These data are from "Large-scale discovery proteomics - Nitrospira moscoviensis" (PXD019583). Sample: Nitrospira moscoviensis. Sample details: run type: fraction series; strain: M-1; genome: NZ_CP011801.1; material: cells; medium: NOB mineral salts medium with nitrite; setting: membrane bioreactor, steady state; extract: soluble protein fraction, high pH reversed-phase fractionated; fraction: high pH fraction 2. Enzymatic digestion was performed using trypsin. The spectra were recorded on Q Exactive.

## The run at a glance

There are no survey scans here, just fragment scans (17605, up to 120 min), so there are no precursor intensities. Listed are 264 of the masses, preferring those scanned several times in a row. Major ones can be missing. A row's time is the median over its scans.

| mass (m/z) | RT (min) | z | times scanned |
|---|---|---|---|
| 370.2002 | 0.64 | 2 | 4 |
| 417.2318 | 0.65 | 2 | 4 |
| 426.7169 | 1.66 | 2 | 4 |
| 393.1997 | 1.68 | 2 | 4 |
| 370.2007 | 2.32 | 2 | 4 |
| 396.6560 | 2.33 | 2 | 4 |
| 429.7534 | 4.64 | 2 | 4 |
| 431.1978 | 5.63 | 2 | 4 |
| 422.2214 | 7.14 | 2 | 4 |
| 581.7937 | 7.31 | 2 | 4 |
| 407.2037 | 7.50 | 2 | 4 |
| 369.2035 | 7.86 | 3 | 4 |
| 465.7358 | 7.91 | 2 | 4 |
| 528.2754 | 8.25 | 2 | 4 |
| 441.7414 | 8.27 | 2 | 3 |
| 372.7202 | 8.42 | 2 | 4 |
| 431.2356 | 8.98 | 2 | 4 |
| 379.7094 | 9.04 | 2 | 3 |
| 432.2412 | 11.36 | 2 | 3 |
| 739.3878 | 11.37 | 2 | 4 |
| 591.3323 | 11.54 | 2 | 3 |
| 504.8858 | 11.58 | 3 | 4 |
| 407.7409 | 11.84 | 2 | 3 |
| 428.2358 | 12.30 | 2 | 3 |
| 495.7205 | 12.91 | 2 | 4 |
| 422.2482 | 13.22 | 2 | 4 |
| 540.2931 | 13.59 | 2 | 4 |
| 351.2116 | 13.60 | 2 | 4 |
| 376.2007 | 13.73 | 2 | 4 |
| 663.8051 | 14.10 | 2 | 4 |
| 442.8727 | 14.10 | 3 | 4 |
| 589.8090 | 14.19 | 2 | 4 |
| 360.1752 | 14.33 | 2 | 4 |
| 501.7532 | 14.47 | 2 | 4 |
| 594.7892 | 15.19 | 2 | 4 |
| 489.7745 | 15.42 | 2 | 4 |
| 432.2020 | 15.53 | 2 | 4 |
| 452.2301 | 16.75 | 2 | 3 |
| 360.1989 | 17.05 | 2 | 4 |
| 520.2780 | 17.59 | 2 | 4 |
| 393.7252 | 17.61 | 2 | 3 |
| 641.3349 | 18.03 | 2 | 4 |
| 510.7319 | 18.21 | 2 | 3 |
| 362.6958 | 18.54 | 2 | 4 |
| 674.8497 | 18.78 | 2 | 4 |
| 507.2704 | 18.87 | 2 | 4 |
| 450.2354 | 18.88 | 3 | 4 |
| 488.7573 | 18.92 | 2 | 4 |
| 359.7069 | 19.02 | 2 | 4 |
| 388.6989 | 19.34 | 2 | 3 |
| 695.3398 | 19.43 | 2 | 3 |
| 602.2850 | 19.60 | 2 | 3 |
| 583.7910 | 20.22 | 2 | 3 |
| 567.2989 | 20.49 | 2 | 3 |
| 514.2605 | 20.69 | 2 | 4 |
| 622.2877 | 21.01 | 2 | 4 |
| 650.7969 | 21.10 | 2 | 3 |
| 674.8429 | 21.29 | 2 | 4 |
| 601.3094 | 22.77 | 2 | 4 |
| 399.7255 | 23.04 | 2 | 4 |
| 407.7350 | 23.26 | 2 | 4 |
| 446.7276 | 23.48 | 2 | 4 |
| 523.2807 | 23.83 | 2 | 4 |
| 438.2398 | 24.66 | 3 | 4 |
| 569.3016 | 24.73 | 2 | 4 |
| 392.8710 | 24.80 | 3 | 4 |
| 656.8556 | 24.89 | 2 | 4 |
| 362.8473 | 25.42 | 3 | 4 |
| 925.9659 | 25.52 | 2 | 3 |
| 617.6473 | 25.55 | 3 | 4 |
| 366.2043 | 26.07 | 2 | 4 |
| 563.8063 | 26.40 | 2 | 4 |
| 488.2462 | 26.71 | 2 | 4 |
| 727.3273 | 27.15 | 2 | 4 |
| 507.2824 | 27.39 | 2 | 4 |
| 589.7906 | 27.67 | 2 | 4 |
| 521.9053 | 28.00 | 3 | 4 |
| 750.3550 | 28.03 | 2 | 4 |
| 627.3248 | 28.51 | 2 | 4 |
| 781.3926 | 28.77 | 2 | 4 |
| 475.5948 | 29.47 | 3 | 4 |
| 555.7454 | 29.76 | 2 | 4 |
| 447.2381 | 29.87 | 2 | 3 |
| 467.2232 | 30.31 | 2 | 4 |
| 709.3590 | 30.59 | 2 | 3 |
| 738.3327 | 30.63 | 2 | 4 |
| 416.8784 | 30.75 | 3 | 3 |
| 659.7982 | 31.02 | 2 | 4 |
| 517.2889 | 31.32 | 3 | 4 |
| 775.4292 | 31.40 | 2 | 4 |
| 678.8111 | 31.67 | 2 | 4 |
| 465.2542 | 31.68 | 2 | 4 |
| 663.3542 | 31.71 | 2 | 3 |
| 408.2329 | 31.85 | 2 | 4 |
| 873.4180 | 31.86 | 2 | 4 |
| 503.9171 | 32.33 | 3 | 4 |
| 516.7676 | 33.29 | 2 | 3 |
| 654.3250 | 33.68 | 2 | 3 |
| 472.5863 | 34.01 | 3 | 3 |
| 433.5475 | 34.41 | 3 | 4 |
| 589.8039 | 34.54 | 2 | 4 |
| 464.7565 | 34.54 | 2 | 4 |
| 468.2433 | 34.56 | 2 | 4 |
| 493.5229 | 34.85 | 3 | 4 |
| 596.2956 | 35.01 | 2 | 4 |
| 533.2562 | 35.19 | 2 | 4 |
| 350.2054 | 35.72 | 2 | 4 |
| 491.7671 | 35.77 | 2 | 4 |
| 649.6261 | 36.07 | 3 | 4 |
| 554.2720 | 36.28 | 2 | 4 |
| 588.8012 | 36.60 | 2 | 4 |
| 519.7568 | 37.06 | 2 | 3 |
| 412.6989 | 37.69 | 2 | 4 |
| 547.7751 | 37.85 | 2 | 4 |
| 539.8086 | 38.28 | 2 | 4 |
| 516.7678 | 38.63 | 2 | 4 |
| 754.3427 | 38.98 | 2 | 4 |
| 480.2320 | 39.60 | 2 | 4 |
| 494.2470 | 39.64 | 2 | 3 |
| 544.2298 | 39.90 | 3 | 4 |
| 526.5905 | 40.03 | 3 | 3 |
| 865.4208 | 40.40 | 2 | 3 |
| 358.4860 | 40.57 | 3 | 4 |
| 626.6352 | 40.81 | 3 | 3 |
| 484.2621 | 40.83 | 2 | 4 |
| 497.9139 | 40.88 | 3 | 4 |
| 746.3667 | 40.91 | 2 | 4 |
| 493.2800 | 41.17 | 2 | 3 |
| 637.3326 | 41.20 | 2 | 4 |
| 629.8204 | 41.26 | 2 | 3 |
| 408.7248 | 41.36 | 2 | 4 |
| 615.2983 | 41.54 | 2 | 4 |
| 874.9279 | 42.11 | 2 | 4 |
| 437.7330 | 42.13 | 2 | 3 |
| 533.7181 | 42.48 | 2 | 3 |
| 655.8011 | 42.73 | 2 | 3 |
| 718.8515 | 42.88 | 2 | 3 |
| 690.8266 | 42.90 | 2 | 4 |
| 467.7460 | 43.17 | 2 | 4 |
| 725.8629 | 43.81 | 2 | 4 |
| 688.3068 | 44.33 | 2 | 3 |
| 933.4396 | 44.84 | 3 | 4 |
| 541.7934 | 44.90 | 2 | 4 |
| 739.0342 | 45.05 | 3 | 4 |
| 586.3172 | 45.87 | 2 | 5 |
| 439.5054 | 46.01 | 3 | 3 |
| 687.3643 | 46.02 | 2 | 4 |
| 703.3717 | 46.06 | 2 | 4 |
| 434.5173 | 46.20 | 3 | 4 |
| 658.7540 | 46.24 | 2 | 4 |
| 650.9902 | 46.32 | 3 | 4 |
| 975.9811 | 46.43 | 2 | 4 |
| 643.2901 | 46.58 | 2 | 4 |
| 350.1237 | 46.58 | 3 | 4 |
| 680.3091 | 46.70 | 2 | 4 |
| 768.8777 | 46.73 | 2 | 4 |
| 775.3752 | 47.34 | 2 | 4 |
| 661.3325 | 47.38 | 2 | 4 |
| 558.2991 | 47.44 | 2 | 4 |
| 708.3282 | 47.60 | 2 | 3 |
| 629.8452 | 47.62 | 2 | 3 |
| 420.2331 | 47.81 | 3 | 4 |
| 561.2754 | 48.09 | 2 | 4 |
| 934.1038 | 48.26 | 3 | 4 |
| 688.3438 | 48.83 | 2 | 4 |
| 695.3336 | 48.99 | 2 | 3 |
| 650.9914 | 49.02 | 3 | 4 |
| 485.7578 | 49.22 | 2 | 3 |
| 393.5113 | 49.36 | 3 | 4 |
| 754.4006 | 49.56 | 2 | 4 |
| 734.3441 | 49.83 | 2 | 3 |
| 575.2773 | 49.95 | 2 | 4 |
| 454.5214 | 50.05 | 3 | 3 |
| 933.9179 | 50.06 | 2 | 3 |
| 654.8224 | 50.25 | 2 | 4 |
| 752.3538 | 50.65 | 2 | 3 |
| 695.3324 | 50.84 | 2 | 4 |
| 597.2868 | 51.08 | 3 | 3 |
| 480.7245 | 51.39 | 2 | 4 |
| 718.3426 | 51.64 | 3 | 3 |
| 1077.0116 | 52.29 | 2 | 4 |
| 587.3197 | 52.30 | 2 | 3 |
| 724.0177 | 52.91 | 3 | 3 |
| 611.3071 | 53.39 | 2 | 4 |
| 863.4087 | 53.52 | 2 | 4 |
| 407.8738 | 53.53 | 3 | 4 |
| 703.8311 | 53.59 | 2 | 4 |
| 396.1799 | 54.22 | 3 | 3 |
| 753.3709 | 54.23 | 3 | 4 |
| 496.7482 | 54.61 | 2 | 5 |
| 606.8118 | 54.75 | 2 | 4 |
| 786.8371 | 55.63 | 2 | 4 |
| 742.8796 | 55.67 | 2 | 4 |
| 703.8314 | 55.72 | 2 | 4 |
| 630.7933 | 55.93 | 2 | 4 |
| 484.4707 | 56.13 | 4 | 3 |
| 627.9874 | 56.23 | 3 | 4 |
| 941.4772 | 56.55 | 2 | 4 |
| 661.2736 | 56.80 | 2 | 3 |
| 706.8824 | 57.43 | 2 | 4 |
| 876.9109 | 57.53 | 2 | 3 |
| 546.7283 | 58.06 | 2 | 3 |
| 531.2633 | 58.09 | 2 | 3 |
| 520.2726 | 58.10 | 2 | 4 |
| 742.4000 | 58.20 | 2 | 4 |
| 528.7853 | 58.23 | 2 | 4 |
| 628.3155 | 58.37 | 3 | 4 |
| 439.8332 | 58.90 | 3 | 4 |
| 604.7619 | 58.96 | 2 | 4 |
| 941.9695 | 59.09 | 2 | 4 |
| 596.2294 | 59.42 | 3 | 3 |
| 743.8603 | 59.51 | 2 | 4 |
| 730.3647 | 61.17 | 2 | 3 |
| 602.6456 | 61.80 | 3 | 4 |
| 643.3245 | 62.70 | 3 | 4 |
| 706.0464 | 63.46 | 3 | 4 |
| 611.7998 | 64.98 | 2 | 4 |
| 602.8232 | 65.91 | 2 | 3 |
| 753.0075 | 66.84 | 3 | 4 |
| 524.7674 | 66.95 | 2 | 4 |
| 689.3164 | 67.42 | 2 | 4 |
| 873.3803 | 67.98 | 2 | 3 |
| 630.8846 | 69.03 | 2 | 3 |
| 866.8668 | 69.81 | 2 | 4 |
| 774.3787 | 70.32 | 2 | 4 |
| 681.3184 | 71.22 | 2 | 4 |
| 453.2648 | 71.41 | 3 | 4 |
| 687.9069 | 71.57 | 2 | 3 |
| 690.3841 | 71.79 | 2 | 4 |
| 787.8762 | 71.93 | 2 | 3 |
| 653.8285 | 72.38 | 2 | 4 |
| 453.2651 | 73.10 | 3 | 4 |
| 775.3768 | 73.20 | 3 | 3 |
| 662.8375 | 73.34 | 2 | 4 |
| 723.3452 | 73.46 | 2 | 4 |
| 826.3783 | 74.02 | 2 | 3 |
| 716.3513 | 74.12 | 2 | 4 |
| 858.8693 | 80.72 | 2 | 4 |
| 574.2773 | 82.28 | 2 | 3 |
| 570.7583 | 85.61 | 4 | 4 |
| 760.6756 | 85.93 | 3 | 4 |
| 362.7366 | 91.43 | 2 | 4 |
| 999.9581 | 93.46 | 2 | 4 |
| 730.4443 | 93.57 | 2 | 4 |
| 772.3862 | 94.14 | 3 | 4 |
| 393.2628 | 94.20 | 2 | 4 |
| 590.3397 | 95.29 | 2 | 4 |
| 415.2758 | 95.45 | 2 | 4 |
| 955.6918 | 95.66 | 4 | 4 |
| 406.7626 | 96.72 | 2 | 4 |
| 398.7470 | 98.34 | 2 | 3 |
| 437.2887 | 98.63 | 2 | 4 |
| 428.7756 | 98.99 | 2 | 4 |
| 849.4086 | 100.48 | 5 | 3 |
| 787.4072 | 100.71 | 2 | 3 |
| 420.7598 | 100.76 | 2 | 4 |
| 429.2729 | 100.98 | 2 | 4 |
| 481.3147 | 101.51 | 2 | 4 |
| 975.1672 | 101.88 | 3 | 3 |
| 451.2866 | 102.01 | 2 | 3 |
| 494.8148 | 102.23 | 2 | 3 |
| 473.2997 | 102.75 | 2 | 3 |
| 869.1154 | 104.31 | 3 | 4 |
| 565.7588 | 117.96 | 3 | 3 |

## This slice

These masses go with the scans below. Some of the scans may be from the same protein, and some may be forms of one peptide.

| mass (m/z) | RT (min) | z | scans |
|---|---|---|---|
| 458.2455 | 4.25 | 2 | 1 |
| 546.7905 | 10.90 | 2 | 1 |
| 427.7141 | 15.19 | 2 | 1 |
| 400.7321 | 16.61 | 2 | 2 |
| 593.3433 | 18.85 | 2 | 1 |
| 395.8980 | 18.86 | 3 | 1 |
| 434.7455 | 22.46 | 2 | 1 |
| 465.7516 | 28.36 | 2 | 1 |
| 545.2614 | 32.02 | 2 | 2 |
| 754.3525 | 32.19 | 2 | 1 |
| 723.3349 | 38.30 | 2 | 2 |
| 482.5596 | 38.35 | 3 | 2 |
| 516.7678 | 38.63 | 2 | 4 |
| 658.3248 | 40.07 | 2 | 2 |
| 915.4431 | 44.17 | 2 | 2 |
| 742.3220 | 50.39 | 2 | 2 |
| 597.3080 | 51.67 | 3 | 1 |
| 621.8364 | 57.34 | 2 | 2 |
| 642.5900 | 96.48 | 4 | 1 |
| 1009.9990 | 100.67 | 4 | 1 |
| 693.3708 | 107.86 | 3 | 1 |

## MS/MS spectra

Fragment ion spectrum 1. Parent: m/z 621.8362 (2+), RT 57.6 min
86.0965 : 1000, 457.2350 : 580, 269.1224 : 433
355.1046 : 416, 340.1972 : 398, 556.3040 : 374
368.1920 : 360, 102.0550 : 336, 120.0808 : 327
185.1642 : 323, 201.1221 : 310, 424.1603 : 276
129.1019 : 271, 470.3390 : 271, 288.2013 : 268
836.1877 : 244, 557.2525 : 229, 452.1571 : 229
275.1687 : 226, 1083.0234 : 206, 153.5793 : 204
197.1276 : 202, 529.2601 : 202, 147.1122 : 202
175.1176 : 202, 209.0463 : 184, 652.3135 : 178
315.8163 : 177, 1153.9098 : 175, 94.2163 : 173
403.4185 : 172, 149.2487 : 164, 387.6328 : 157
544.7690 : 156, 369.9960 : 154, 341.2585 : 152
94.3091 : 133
Suggested sequence: unassigned

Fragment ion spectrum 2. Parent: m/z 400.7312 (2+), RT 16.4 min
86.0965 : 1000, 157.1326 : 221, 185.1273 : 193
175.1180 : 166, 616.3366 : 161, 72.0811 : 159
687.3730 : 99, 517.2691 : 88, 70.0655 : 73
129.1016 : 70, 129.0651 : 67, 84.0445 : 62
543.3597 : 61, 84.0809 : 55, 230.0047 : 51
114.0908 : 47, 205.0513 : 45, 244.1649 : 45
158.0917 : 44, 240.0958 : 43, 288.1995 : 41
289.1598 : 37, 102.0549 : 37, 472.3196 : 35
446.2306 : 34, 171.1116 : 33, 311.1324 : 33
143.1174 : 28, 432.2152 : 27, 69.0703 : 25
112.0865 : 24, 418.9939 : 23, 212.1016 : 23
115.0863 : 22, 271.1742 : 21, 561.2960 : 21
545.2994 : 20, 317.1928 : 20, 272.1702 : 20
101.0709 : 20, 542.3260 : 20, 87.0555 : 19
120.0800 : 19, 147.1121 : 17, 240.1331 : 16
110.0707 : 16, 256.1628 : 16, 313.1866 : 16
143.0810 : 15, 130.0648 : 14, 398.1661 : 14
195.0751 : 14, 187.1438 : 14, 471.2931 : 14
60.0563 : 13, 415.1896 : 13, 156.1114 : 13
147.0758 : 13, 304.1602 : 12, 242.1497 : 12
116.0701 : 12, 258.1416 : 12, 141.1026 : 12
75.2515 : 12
Suggested sequence: IAALQER
Est. probability: 0.90
Fragment matches: 175.1180 y1 +R, 304.1602 y2 +E, 432.2152 y3 +Q, 545.2994 y4 +L, 616.3366 y5 +A, 687.3730 y6 +A, 185.1273 b2 +IA, 256.1628 b3 +A, 158.0917 y1-NH3, 415.1896 y3-NH3, 157.1326 a2, 115.0863 int. AA-CO, 143.0810 int. AA, 242.1497 int. LQ, 313.1866 int. ALQ, 84.0445 immonium E-H2O, 86.0965 immonium L/I, 101.0709 immonium Q, 102.0549 immonium E, 112.0865 immonium R-NH3

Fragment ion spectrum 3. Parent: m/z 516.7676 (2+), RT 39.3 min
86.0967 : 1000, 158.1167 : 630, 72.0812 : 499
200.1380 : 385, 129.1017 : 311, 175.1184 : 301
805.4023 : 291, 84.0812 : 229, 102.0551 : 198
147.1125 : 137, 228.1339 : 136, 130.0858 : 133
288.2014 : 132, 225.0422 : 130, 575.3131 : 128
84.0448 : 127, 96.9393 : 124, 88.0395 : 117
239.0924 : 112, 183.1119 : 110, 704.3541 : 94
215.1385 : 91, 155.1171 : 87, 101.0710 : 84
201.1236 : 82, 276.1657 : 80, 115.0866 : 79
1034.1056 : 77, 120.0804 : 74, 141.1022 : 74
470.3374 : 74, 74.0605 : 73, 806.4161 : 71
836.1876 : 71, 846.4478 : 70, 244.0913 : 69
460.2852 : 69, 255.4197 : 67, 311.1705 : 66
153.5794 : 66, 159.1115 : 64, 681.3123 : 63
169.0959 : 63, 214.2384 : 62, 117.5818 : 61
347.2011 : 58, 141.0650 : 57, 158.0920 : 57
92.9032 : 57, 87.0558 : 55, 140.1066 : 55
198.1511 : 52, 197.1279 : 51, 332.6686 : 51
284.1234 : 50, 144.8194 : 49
Suggested sequence: NLTEDLTAR
Est. probability: 0.99
Fragment matches: 175.1184 y1 +R, 347.2011 y3 +TA, 460.2852 y4 +L, 575.3131 y5 +D, 704.3541 y6 +E, 805.4023 y7 +T, 228.1339 b2 +NL, 158.0920 y1-NH3, 311.1705 b3-H2O, 87.0558 a1, 200.1380 a2, 74.0605 immonium T, 84.0448 immonium E-H2O, 86.0967 immonium L/I, 88.0395 immonium D, 102.0551 immonium E

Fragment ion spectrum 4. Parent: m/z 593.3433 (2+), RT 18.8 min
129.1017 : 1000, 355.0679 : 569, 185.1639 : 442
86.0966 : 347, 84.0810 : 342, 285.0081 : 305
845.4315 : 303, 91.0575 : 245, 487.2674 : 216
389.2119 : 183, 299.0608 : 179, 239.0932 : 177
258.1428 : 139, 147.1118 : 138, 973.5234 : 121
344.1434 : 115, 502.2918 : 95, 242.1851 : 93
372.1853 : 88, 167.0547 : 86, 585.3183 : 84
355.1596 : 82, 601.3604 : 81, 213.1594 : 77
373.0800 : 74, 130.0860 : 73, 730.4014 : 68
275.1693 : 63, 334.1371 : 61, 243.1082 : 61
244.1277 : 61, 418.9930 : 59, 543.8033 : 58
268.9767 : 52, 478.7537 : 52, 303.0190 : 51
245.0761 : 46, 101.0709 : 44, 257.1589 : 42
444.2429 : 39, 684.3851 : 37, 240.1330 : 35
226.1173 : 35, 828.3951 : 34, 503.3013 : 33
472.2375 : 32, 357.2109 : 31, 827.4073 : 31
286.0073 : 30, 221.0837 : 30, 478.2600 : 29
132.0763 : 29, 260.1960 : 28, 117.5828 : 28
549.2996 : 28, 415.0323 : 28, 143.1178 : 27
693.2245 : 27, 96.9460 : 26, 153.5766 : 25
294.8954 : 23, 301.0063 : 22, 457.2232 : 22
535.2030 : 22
Suggested sequence: VLKDEVINQK
Est. probability: 0.99
Fragment matches: 147.1118 y1 +K, 275.1693 y2 +Q, 389.2119 y3 +N, 502.2918 y4 +I, 601.3604 y5 +V, 730.4014 y6 +E, 845.4315 y7 +D, 973.5234 y8 +K, 487.2674 y8^2, 543.8033 y9^2 +L, 213.1594 b2 +VL, 585.3183 b5 +KDE, 684.3851 b6 +V, 129.1017 y1-H2O, 130.0860 y1-NH3, 257.1589 y2-H2O, 258.1428 y2-NH3, 372.1853 y3-NH3, 827.4073 y7-H2O, 828.3951 y7-NH3, 478.2600 y8-H2O^2, 478.7537 y8-NH3^2, 185.1639 a2, 344.1434 int. DEV, 357.2109 int. LKD, 457.2232 int. DEVI, 472.2375 int. KDEV, 84.0810 immonium K-NH3, 86.0966 immonium L/I, 101.0709 immonium Q

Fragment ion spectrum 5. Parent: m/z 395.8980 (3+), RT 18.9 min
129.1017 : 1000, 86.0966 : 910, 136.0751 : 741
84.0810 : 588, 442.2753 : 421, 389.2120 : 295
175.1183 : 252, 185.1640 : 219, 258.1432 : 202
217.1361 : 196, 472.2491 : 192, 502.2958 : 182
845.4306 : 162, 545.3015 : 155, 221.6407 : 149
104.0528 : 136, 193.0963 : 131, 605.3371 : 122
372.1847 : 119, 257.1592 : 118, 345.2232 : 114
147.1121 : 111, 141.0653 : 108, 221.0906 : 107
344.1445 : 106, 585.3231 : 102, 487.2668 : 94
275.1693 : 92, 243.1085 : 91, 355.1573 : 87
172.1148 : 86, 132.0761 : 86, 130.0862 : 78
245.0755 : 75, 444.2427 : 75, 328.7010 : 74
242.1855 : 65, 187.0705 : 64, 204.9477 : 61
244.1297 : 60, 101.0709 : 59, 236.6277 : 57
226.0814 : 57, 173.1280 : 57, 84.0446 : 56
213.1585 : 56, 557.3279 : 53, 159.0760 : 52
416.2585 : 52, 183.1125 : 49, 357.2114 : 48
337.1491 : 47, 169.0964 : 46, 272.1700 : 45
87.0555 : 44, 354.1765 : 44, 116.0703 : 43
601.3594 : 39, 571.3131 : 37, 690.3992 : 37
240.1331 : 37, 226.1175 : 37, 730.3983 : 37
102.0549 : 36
Same neutral mass as scan 4, at another charge and at about the same time. Recurring here: that scan's y1, y2, y3, y4, y5, y6, y7 and y8^2.
Suggested sequence: VLKDEVINQK
Est. probability: 0.99
Fragment matches: 147.1121 y1 +K, 275.1693 y2 +Q, 389.2120 y3 +N, 502.2958 y4 +I, 601.3594 y5 +V, 730.3983 y6 +E, 845.4306 y7 +D, 487.2668 y8^2 +K, 213.1585 b2 +VL, 585.3231 b5 +KDE, 129.1017 y1-H2O, 130.0862 y1-NH3, 257.1592 y2-H2O, 258.1432 y2-NH3, 372.1847 y3-NH3, 185.1640 a2, 557.3279 a5, 344.1445 int. DEV, 357.2114 int. LKD, 84.0446 immonium E-H2O, 84.0810 immonium K-NH3, 86.0966 immonium L/I, 87.0555 immonium N, 101.0709 immonium Q, 102.0549 immonium E

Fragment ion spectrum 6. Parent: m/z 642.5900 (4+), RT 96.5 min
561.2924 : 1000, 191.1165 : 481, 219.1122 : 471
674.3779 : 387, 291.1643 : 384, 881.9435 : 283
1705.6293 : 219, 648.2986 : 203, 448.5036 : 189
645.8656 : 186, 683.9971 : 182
Suggested sequence: AFVTELFDKVHATGYTIIGNVSGK
Est. probability: 0.60
Fragment matches: 291.1643 y3 +SGK, 561.2924 y6 +GNV, 674.3779 y7 +I, 219.1122 b2 +AF, 881.9435 b16-H2O^2, 191.1165 a2

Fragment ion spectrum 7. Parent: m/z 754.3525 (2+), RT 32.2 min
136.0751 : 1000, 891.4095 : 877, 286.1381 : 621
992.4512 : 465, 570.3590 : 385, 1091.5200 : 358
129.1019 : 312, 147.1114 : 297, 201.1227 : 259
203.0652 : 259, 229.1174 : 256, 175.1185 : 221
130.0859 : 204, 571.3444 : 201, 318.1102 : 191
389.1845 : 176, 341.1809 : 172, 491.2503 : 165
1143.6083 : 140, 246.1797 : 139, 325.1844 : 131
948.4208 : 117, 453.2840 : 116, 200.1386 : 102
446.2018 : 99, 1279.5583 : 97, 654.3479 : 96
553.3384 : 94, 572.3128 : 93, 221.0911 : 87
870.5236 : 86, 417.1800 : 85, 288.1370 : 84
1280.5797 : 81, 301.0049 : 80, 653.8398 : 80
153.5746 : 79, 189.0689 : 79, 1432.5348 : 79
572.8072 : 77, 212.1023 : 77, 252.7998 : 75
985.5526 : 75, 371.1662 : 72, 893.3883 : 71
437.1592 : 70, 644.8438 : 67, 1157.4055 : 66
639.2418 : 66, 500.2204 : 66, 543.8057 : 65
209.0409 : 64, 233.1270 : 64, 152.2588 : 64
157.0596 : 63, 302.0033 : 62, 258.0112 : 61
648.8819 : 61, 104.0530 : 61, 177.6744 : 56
Suggested sequence: VEGMVTPSTDQSTR
Est. probability: 0.99
Fragment matches: 175.1185 y1 +R, 491.2503 y4 +QST, 891.4095 y8, 446.2018 y8^2, 992.4512 y9 +T, 1091.5200 y10 +V, 229.1174 b2 +VE, 286.1381 b3 +G, 417.1800 b4 +M, 201.1227 a2, 389.1845 a4, 288.1370 int. GMV, 318.1102 int. EGM, 104.0530 immonium M

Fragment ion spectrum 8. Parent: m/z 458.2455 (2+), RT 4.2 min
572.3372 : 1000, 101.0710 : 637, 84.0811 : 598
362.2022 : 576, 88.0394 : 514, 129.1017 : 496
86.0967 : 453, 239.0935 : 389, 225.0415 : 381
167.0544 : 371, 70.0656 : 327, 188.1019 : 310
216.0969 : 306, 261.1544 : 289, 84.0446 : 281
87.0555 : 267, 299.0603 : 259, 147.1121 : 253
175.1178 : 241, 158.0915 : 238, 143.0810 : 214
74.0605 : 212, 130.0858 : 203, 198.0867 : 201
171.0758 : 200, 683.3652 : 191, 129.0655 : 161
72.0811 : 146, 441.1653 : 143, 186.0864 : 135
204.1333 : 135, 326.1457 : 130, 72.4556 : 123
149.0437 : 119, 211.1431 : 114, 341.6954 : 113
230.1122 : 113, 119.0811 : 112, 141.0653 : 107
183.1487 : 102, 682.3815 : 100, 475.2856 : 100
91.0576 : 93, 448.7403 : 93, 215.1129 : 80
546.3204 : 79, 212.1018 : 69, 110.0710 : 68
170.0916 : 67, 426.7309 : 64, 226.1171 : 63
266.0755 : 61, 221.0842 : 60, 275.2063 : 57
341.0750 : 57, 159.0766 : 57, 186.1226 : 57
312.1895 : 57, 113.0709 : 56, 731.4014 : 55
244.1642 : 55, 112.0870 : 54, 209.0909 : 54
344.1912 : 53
Suggested sequence: NTQPITGGK
Est. probability: 0.99
Fragment matches: 147.1121 y1 +K, 204.1333 y2 +G, 261.1544 y3 +G, 362.2022 y4 +T, 475.2856 y5 +I, 572.3372 y6 +P, 216.0969 b2 +NT, 129.1017 y1-H2O, 130.0858 y1-NH3, 186.1226 y2-H2O, 344.1912 y4-H2O, 682.3815 y7-H2O, 683.3652 y7-NH3, 341.6954 y7-H2O^2, 198.0867 b2-H2O, 326.1457 b3-H2O, 87.0555 a1, 188.1019 a2, 312.1895 int. PIT, 70.0656 immonium P, 74.0605 immonium T, 84.0446 immonium Q-NH3, 84.0811 immonium K-NH3, 86.0967 immonium L/I, 101.0710 immonium Q

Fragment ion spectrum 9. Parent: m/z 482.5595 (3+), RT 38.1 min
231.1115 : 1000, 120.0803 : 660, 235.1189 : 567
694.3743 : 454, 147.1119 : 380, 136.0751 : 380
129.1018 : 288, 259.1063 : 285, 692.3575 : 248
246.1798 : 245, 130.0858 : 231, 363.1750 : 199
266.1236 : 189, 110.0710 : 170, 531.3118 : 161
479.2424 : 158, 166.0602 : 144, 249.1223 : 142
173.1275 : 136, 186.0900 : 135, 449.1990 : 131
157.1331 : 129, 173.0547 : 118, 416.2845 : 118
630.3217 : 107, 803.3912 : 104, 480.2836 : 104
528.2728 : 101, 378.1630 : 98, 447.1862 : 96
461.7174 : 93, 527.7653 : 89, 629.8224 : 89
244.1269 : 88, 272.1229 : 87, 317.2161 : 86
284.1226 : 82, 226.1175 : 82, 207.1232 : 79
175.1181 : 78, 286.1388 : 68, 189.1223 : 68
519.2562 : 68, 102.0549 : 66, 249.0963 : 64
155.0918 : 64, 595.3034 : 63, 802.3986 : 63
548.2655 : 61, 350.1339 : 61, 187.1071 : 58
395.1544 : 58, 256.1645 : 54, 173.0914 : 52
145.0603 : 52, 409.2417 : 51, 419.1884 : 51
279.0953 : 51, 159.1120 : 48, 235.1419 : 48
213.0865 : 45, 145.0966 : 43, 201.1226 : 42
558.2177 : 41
Suggested sequence: EFDPHQPDAYVK
Est. probability: 0.99
Fragment matches: 147.1119 y1 +K, 246.1798 y2 +V, 409.2417 y3 +Y, 480.2836 y4 +A, 595.3034 y5 +D, 692.3575 y6 +P, 479.2424 y8^2 +HQ, 527.7653 y9^2 +P, 129.1018 y1-H2O, 130.0858 y1-NH3, 802.3986 y7-H2O, 803.3912 y7-NH3, 519.2562 y9-NH3^2, 259.1063 b2-H2O, 102.0549 a1, 249.1223 a2, 284.1226 int. PDA, 350.1339 int. DAY, 363.1750 int. PHQ, 447.1862 int. PDAY, 449.1990 int. DAYV, 110.0710 immonium H, 120.0803 immonium F, 136.0751 immonium Y

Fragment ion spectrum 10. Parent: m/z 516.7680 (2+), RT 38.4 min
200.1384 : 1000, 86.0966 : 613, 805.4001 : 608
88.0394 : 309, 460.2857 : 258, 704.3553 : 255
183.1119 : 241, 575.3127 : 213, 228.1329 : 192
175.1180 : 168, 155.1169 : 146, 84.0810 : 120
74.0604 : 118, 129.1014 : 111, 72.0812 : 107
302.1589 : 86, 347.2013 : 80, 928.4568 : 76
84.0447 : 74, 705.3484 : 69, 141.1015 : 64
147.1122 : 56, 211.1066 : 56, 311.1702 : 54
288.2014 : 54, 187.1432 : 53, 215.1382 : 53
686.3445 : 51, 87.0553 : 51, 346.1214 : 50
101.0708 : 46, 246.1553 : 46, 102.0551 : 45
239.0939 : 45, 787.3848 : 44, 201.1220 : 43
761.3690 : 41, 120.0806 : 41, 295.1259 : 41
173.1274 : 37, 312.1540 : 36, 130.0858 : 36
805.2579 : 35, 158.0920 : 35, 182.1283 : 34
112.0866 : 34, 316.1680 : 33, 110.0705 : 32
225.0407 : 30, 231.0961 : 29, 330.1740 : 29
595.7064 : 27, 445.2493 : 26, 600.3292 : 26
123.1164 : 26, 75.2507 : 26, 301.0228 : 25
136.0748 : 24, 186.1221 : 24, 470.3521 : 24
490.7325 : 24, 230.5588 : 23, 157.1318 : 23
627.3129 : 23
The same precursor as scan 3. Shared peaks include scan 3's b2, y1, y3, y4, y5, y6 and y7.
Suggested sequence: NLTEDLTAR
Est. probability: 0.99
Fragment matches: 175.1180 y1 +R, 246.1553 y2 +A, 347.2013 y3 +T, 460.2857 y4 +L, 575.3127 y5 +D, 704.3553 y6 +E, 805.4001 y7 +T, 228.1329 b2 +NL, 787.3848 b7, 158.0920 y1-NH3, 330.1740 y3-NH3, 211.1066 b2-NH3, 311.1702 b3-H2O, 312.1540 b3-NH3, 87.0553 a1, 200.1384 a2, 187.1432 int. LT-CO, 215.1382 int. LT, 231.0961 int. TE, 346.1214 int. TED, 74.0604 immonium T, 84.0447 immonium E-H2O, 86.0966 immonium L/I, 88.0394 immonium D, 102.0551 immonium E, 112.0866 immonium R-NH3

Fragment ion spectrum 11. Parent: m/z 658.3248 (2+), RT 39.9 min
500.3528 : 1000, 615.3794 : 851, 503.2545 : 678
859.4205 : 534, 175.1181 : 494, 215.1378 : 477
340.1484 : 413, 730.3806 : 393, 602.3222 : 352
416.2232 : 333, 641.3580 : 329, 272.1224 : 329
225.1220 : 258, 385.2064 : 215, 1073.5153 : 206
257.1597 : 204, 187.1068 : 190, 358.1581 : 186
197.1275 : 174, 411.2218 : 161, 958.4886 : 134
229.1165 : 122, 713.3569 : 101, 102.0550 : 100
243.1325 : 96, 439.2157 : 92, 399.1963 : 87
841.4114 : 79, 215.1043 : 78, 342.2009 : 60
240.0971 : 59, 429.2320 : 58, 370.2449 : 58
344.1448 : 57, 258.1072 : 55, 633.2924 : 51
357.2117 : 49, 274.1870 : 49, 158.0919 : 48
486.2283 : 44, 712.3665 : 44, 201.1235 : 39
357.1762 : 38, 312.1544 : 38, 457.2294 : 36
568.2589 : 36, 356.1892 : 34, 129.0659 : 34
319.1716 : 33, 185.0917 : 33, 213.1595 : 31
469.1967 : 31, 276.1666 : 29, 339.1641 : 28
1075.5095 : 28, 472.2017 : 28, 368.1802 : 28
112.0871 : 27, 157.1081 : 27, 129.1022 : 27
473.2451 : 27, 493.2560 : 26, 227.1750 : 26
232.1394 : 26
Suggested sequence: ELDVEQVSPSGR
Est. probability: 0.99
Fragment matches: 175.1181 y1 +R, 232.1394 y2 +G, 319.1716 y3 +S, 416.2232 y4 +P, 503.2545 y5 +S, 602.3222 y6 +V, 730.3806 y7 +Q, 859.4205 y8 +E, 958.4886 y9 +V, 1073.5153 y10 +D, 243.1325 b2 +EL, 358.1581 b3 +D, 457.2294 b4 +V, 157.1081 y1-H2O, 158.0919 y1-NH3, 399.1963 y4-NH3, 486.2283 y5-NH3, 712.3665 y7-H2O, 713.3569 y7-NH3, 357.1762 y7-NH3^2, 841.4114 y8-H2O, 225.1220 b2-H2O, 340.1484 b3-H2O, 439.2157 b4-H2O, 568.2589 b5-H2O, 102.0550 a1, 215.1378 a2, 429.2320 a4, 185.0917 int. SP, 187.1068 int. VS, 201.1235 int. LD-CO, 229.1165 int. LD, 240.0971 int. EQ-H2O, 258.1072 int. EQ, 272.1224 int. SPS, 344.1448 int. DVE, 472.2017 int. DVEQ, 112.0871 immonium R-NH3

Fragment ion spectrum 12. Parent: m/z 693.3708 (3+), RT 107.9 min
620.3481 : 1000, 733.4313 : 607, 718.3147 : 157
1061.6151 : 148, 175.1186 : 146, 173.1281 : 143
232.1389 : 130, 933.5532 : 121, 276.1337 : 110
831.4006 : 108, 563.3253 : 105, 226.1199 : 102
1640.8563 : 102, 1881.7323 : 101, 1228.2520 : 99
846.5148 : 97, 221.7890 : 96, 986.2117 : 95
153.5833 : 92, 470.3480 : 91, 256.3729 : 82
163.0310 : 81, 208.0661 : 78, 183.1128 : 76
Suggested sequence: TSQMQAAISVGASILGAFLGR
Est. probability: 0.99
Fragment matches: 175.1186 y1 +R, 232.1389 y2 +G, 563.3253 y5 +AFL, 620.3481 y6 +G, 733.4313 y7 +L, 846.5148 y8 +I, 933.5532 y9 +S, 1061.6151 y11 +GA, 718.3147 b7, 831.4006 b8 +I, 276.1337 int. GAF

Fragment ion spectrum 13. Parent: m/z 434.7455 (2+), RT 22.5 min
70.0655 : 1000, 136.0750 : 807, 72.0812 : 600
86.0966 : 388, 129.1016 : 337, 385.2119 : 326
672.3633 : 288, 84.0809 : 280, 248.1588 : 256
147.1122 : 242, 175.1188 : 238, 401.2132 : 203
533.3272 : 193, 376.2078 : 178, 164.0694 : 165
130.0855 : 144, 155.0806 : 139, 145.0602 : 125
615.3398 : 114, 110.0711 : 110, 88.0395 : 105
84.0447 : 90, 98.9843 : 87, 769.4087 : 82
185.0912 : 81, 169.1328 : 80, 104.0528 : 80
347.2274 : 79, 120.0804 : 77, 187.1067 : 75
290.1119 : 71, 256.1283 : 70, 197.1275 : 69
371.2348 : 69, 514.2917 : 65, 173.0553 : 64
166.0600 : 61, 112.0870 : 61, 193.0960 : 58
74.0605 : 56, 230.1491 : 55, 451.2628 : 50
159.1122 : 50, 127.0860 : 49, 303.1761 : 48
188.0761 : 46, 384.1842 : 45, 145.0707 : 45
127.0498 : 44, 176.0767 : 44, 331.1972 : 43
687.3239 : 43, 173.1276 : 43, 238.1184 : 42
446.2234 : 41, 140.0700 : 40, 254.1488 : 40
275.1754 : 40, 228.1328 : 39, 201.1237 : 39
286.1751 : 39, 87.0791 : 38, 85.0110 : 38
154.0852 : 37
Suggested sequence: VPGTLPER
Est. probability: 0.99
Fragment matches: 175.1188 y1 +R, 401.2132 y3 +PE, 514.2917 y4 +L, 615.3398 y5 +T, 672.3633 y6 +G, 769.4087 y7 +P, 385.2119 y7^2, 197.1275 b2 +VP, 254.1488 b3 +G, 384.1842 y3-NH3, 376.2078 y7-H2O^2, 169.1328 a2, 127.0860 int. PG-CO, 155.0806 int. PG, 238.1184 int. PGT-H2O, 256.1283 int. PGT, 70.0655 immonium P, 72.0812 immonium V, 74.0605 immonium T, 84.0447 immonium E-H2O, 86.0966 immonium L/I, 112.0870 immonium R-NH3

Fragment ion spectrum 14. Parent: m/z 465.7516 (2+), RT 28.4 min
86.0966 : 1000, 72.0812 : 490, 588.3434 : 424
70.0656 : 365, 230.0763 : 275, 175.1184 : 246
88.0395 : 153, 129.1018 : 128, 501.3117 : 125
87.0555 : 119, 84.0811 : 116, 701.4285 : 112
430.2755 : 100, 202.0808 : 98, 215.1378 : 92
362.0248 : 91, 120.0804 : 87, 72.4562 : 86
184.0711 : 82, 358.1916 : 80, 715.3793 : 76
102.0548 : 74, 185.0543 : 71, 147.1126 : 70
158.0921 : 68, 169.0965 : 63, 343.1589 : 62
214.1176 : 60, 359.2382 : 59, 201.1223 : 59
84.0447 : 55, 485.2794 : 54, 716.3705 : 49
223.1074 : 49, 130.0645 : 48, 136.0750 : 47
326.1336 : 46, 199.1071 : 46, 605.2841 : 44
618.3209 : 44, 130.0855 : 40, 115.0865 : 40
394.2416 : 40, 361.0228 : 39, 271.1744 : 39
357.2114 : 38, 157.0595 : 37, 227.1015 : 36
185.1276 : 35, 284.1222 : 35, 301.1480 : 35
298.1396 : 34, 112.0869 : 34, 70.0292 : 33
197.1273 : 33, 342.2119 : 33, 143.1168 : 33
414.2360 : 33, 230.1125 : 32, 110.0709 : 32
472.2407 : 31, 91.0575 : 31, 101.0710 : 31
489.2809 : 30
Suggested sequence: NDLSAAAIR
Est. probability: 0.99
Fragment matches: 175.1184 y1 +R, 359.2382 y3 +AI, 430.2755 y4 +A, 501.3117 y5 +A, 588.3434 y6 +S, 701.4285 y7 +L, 230.0763 b2 +ND, 343.1589 b3 +L, 158.0921 y1-NH3, 271.1744 y2-NH3, 342.2119 y3-NH3, 326.1336 b3-NH3, 87.0555 a1, 202.0808 a2, 185.1276 int. AI, 201.1223 int. LS, 214.1176 int. AAA, 230.1125 int. SAA, 301.1480 int. SAAA, 86.0966 immonium L/I, 88.0395 immonium D, 112.0869 immonium R-NH3

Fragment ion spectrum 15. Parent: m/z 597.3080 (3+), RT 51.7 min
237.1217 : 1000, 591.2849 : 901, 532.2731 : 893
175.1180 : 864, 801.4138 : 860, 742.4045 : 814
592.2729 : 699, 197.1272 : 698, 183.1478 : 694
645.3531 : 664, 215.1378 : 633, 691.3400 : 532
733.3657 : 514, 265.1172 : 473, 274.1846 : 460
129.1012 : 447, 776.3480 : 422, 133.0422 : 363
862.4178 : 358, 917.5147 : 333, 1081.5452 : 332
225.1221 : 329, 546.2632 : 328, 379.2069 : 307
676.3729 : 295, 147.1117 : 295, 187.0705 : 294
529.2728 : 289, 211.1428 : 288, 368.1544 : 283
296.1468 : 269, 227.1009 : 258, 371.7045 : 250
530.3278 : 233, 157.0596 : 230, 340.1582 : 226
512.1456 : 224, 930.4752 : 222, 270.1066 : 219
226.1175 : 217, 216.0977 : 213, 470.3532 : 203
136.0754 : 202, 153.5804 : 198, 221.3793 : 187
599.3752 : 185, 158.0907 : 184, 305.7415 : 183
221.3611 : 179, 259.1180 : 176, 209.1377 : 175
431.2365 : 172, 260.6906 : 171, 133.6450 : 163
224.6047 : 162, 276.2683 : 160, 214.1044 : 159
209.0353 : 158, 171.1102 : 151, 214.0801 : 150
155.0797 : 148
Suggested sequence: EIETHVPQNPIEEVR
Est. probability: 0.80
Fragment matches: 175.1180 y1 +R, 274.1846 y2 +V, 532.2731 y4 +EE, 645.3531 y5 +I, 742.4045 y6 +P, 371.7045 y6^2, 1081.5452 y9 +PQN, 158.0907 y1-NH3, 225.1221 b2-H2O, 592.2729 b5-H2O, 691.3400 b6-H2O, 215.1378 a2, 340.1582 int. PQN, 368.1544 int. ETH

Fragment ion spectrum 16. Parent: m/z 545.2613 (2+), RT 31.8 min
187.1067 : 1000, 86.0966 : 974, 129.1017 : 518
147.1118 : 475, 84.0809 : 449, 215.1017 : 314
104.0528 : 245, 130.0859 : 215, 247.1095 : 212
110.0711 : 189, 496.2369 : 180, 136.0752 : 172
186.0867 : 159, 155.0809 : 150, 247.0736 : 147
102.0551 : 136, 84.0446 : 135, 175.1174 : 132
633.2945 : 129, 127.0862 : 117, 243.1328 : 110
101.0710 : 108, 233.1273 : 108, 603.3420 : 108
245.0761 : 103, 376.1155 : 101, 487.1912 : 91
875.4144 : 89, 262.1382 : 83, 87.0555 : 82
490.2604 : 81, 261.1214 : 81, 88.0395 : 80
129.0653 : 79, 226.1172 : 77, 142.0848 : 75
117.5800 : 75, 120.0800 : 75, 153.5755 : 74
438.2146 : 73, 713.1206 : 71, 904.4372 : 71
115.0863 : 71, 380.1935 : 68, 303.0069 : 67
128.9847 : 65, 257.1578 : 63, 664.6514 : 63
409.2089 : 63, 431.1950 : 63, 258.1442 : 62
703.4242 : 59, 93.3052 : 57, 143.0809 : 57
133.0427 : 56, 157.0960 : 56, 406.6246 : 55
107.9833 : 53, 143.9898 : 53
Suggested sequence: DVLEHSFDK
Est. probability: 0.99
Fragment matches: 147.1118 y1 +K, 262.1382 y2 +D, 409.2089 y3 +F, 496.2369 y4 +S, 633.2945 y5 +H, 875.4144 y7 +LE, 438.2146 y7^2, 215.1017 b2 +DV, 129.1017 y1-H2O, 130.0859 y1-NH3, 88.0395 a1, 187.1067 a2, 243.1328 int. LE, 380.1935 int. LEH, 487.1912 int. HSFD, 84.0446 immonium E-H2O, 84.0809 immonium K-NH3, 86.0966 immonium L/I, 102.0551 immonium E, 110.0711 immonium H, 120.0800 immonium F

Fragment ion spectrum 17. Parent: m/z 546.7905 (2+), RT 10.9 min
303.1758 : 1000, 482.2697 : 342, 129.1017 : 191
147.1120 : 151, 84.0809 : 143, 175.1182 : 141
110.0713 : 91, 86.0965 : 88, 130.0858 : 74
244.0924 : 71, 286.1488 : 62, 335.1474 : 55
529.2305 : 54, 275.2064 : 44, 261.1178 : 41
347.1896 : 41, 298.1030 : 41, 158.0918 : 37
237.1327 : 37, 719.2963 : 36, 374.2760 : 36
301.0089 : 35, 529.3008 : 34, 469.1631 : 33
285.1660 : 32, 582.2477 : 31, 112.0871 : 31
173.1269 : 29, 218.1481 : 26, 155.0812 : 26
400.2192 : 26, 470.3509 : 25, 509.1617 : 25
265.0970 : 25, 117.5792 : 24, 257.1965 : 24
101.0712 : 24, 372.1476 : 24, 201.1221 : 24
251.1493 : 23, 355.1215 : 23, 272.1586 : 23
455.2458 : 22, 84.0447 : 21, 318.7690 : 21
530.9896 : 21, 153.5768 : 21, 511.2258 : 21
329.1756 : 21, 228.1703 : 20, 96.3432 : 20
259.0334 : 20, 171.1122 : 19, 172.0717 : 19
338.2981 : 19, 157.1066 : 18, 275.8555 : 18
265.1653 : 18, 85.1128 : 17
Suggested sequence: (pyro)-QADGNLHVKK
Est. probability: 0.99
Fragment matches: 147.1120 y1 +K, 275.2064 y2 +K, 374.2760 y3 +V, 298.1030 b3 +(pyro)-QAD, 355.1215 b4 +G, 469.1631 b5 +N, 582.2477 b6 +L, 719.2963 b7 +H, 129.1017 y1-H2O, 130.0858 y1-NH3, 257.1965 y2-H2O, 482.2697 y9-H2O^2, 84.0447 a1, 155.0812 a2, 244.0924 int. ADG, 84.0809 immonium K-NH3, 86.0965 immonium L/I, 101.0712 immonium Q, 110.0713 immonium H

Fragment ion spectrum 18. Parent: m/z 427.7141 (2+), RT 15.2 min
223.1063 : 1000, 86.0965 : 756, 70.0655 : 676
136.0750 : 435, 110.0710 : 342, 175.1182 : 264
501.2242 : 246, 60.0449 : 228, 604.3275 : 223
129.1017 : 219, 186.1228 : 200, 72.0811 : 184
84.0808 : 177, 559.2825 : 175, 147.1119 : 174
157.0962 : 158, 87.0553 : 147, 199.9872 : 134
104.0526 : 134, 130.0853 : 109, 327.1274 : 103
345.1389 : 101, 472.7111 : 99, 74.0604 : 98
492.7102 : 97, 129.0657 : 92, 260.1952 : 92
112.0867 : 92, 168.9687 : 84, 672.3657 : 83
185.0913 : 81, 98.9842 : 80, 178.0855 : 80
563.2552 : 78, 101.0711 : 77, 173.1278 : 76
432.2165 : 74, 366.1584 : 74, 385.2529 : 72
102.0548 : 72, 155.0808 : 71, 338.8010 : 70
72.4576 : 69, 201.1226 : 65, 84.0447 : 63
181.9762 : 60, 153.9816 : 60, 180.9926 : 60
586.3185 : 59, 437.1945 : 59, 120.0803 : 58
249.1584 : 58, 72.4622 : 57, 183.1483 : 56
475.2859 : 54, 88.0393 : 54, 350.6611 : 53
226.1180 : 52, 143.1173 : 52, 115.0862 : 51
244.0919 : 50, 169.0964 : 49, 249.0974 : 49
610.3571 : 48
Suggested sequence: SYENTLK
Est. probability: 0.95
Fragment matches: 147.1119 y1 +K, 260.1952 y2 +L, 475.2859 y4 +NT, 604.3275 y5 +E, 129.1017 y1-H2O, 130.0853 y1-NH3, 586.3185 y5-H2O, 60.0449 a1, 223.1063 a2, 327.1274 int. ENT-H2O, 345.1389 int. ENT, 74.0604 immonium T, 84.0447 immonium E-H2O, 84.0808 immonium K-NH3, 86.0965 immonium L/I, 87.0553 immonium N, 102.0548 immonium E, 136.0750 immonium Y

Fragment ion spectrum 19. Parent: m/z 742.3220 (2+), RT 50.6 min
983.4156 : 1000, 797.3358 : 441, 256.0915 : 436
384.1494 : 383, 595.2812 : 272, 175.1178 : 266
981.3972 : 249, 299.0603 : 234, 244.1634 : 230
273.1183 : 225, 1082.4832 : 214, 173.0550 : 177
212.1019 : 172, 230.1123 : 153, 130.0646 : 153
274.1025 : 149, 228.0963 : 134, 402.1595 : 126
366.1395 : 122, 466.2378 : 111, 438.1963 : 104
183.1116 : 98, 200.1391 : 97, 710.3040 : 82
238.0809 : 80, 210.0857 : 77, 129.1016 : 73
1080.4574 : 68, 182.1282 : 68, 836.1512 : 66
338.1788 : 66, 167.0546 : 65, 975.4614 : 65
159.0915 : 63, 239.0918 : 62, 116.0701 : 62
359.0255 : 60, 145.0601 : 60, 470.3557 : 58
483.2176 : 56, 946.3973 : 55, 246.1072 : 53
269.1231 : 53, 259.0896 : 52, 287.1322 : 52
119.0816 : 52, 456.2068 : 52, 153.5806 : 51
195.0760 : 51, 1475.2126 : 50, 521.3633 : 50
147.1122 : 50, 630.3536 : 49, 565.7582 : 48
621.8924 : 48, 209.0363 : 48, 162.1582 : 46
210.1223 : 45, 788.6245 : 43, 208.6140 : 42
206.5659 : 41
Suggested sequence: DGTQVWSDEQYR
Est. probability: 0.99
Fragment matches: 175.1178 y1 +R, 338.1788 y2 +Y, 466.2378 y3 +Q, 595.2812 y4 +E, 710.3040 y5 +D, 797.3358 y6 +S, 983.4156 y7 +W, 1082.4832 y8 +V, 173.0550 b2 +DG, 274.1025 b3 +T, 402.1595 b4 +Q, 256.0915 b3-H2O, 384.1494 b4-H2O, 483.2176 b5-H2O, 145.0601 a2, 246.1072 a3, 212.1019 int. TQ-H2O, 230.1123 int. TQ, 269.1231 int. GTQ-H2O, 287.1322 int. GTQ, 159.0915 immonium W

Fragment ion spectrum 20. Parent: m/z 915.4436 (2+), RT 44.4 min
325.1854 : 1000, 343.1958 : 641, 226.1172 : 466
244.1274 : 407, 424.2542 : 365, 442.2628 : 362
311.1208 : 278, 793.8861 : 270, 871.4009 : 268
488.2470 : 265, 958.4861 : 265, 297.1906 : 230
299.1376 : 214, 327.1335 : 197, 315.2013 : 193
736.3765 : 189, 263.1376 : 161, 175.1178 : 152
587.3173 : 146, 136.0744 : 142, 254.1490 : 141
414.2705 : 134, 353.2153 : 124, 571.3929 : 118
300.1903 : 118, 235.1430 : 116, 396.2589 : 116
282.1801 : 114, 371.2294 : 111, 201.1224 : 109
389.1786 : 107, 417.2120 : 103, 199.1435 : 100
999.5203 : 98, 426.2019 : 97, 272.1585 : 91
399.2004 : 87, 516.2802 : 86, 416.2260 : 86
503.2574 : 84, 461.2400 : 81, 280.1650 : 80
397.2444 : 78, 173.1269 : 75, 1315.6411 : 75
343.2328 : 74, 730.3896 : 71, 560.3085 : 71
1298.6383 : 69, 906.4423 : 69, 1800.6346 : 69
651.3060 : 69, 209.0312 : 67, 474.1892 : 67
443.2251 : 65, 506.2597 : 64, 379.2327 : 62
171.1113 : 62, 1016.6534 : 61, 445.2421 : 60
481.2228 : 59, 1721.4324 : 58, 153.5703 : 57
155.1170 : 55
Suggested sequence: LEDRELDVEQVSPSGR selected as M+1
Est. probability: 0.90
Fragment matches: 175.1178 y1 +R, 416.2260 y4 +PSG, 503.2574 y5 +S, 730.3896 y7 +QV, 958.4861 y9 +VE, 1315.6411 y12 +ELD, 736.3765 y13^2 +R, 793.8861 y14^2 +D, 871.4009 b7, 399.2004 y4-NH3, 1298.6383 y12-NH3, 906.4423 precursor-NH3^2

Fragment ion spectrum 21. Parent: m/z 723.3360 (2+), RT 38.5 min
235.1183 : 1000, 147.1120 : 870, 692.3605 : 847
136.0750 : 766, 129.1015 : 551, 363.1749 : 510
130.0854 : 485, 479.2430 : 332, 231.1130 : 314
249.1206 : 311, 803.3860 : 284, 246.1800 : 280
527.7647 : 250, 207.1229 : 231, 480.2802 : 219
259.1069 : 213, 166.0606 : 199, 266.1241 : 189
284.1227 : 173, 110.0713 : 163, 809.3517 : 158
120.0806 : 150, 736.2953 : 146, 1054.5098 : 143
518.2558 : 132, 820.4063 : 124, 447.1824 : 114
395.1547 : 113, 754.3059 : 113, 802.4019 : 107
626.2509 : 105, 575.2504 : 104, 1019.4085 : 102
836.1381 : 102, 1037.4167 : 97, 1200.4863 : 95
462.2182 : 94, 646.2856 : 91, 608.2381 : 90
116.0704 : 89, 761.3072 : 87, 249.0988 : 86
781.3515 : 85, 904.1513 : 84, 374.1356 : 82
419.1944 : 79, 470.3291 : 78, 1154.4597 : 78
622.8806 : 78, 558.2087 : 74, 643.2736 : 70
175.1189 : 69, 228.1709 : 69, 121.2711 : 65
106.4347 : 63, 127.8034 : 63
The same neutral mass as scan 9, at another charge and at about the same time. The peaks in common include scan 9's y1, y2, y4, y6, y8^2 and y9^2.
Suggested sequence: EFDPHQPDAYVK
Est. probability: 0.99
Fragment matches: 147.1120 y1 +K, 246.1800 y2 +V, 480.2802 y4 +AY, 692.3605 y6 +PD, 820.4063 y7 +Q, 479.2430 y8^2 +H, 1054.5098 y9 +P, 527.7647 y9^2, 626.2509 b5, 754.3059 b6 +Q, 1037.4167 b9 +PDA, 1200.4863 b10 +Y, 129.1015 y1-H2O, 130.0854 y1-NH3, 228.1709 y2-H2O, 802.4019 y7-H2O, 803.3860 y7-NH3, 259.1069 b2-H2O, 374.1356 b3-H2O, 608.2381 b5-H2O, 736.2953 b6-H2O, 1019.4085 b9-H2O, 249.1206 a2, 207.1229 int. PH-CO, 235.1183 int. PH, 266.1241 int. HQ, 284.1227 int. PDA, 363.1749 int. PHQ, 447.1824 int. PDAY, 575.2504 int. PHQPD, 646.2856 int. PHQPDA, 110.0713 immonium H, 120.0806 immonium F, 136.0750 immonium Y

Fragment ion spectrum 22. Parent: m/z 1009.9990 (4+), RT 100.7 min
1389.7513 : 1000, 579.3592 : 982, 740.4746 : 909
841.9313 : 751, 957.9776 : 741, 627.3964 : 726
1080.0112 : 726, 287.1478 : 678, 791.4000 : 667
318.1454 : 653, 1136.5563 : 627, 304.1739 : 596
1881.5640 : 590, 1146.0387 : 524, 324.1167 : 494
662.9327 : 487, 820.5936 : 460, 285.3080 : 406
Suggested sequence: FRPLLLQSGFTEQTEMNESFVAATFSRPADFGQVSK selected as M+1
Est. probability: 0.55
Fragment matches: 791.4000 y15^2, 957.9776 y18^2 +SFV, 304.1739 b2 +FR, 627.3964 b5 +PLL, 740.4746 b6 +L, 1389.7513 b12, 287.1478 b2-NH3

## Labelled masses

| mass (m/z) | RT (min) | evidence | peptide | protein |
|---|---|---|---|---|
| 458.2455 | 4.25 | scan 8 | NTQPITGGK | Putative Universal stress protein UspA (Modular protein) (A0A0K2G7V8) |
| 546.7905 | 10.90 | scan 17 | (pyro)-QADGNLHVKK | sdhA or nadB |
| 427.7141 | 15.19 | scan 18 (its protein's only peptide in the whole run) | SYENTLK | Endoribonuclease L-PSP/chorismate mutase-like domain-containing protein (A0A0K2GD66) (rests on one peptide) |
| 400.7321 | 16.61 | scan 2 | IAALQER | ATP-binding protein (A0A0K2G8N2) |
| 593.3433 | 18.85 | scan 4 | VLKDEVINQK | sdhA or nadB |
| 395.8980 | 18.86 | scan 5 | VLKDEVINQK | sdhA or nadB |
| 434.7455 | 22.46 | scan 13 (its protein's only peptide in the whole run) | VPGTLPER | kamA (rests on one peptide) |
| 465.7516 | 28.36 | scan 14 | NDLSAAAIR | histidine kinase (A0A0K2GDR0) |
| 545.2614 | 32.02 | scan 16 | DVLEHSFDK | Lipoprotein (A0A0K2GBP1) |
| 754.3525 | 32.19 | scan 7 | VEGMVTPSTDQSTR | Lipoprotein (A0A0K2G9E7) |
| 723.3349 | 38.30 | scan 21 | EFDPHQPDAYVK | Putative nitrate ABC transporter, nitrate binding protein NrtA (A0A0K2GA00) |
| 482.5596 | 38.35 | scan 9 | EFDPHQPDAYVK | Putative nitrate ABC transporter, nitrate binding protein NrtA (A0A0K2GA00) |
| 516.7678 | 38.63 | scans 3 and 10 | NLTEDLTAR | apt |
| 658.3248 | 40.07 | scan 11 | ELDVEQVSPSGR | histidine kinase (A0A0K2G6N9) |
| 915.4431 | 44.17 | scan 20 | LEDRELDVEQVSPSGR selected as M+1 | histidine kinase (A0A0K2G6N9) |
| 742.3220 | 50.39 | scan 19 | DGTQVWSDEQYR | histidine kinase (A0A0K2G6N9) |
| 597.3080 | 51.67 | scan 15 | EIETHVPQNPIEEVR (uncertain) | histidine kinase (A0A0K2GDR0), if the peptide is right |
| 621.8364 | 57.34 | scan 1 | unlabelled | - |
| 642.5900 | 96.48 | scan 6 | AFVTELFDKVHATGYTIIGNVSGK (uncertain) | glnB, if the peptide is right |
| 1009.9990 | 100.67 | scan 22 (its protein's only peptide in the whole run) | FRPLLLQSGFTEQTEMNESFVAATFSRPADFGQVSK selected as M+1 (uncertain) | Uncharacterized protein (A0A0K2GA47), if the peptide is right (rests on one peptide) |
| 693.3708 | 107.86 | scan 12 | TSQMQAAISVGASILGAFLGR | ATP-binding protein (A0A0K2G8N2) |

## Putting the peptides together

- Scans 2 and 12: 2 peptides of ATP-binding protein (NITMOv2_0506, A0A0K2G8N2). These scans cover residues 685-691 and 708-728 of its 832 residues.
- Scans 4, 5 and 17: 2 peptides of Succinate dehydrogenase/fumarate reductase, flavoprotein subunit (sdhA or nadB, A0A0K2G833). These scans cover residues 184-193 and 216-225 of its 527 residues.
- Scans 11, 19 and 20: 3 peptides of histidine kinase (NITMOv2_0173, A0A0K2G6N9). These scans cover residues 188-199 and 697-712 of its 956 residues.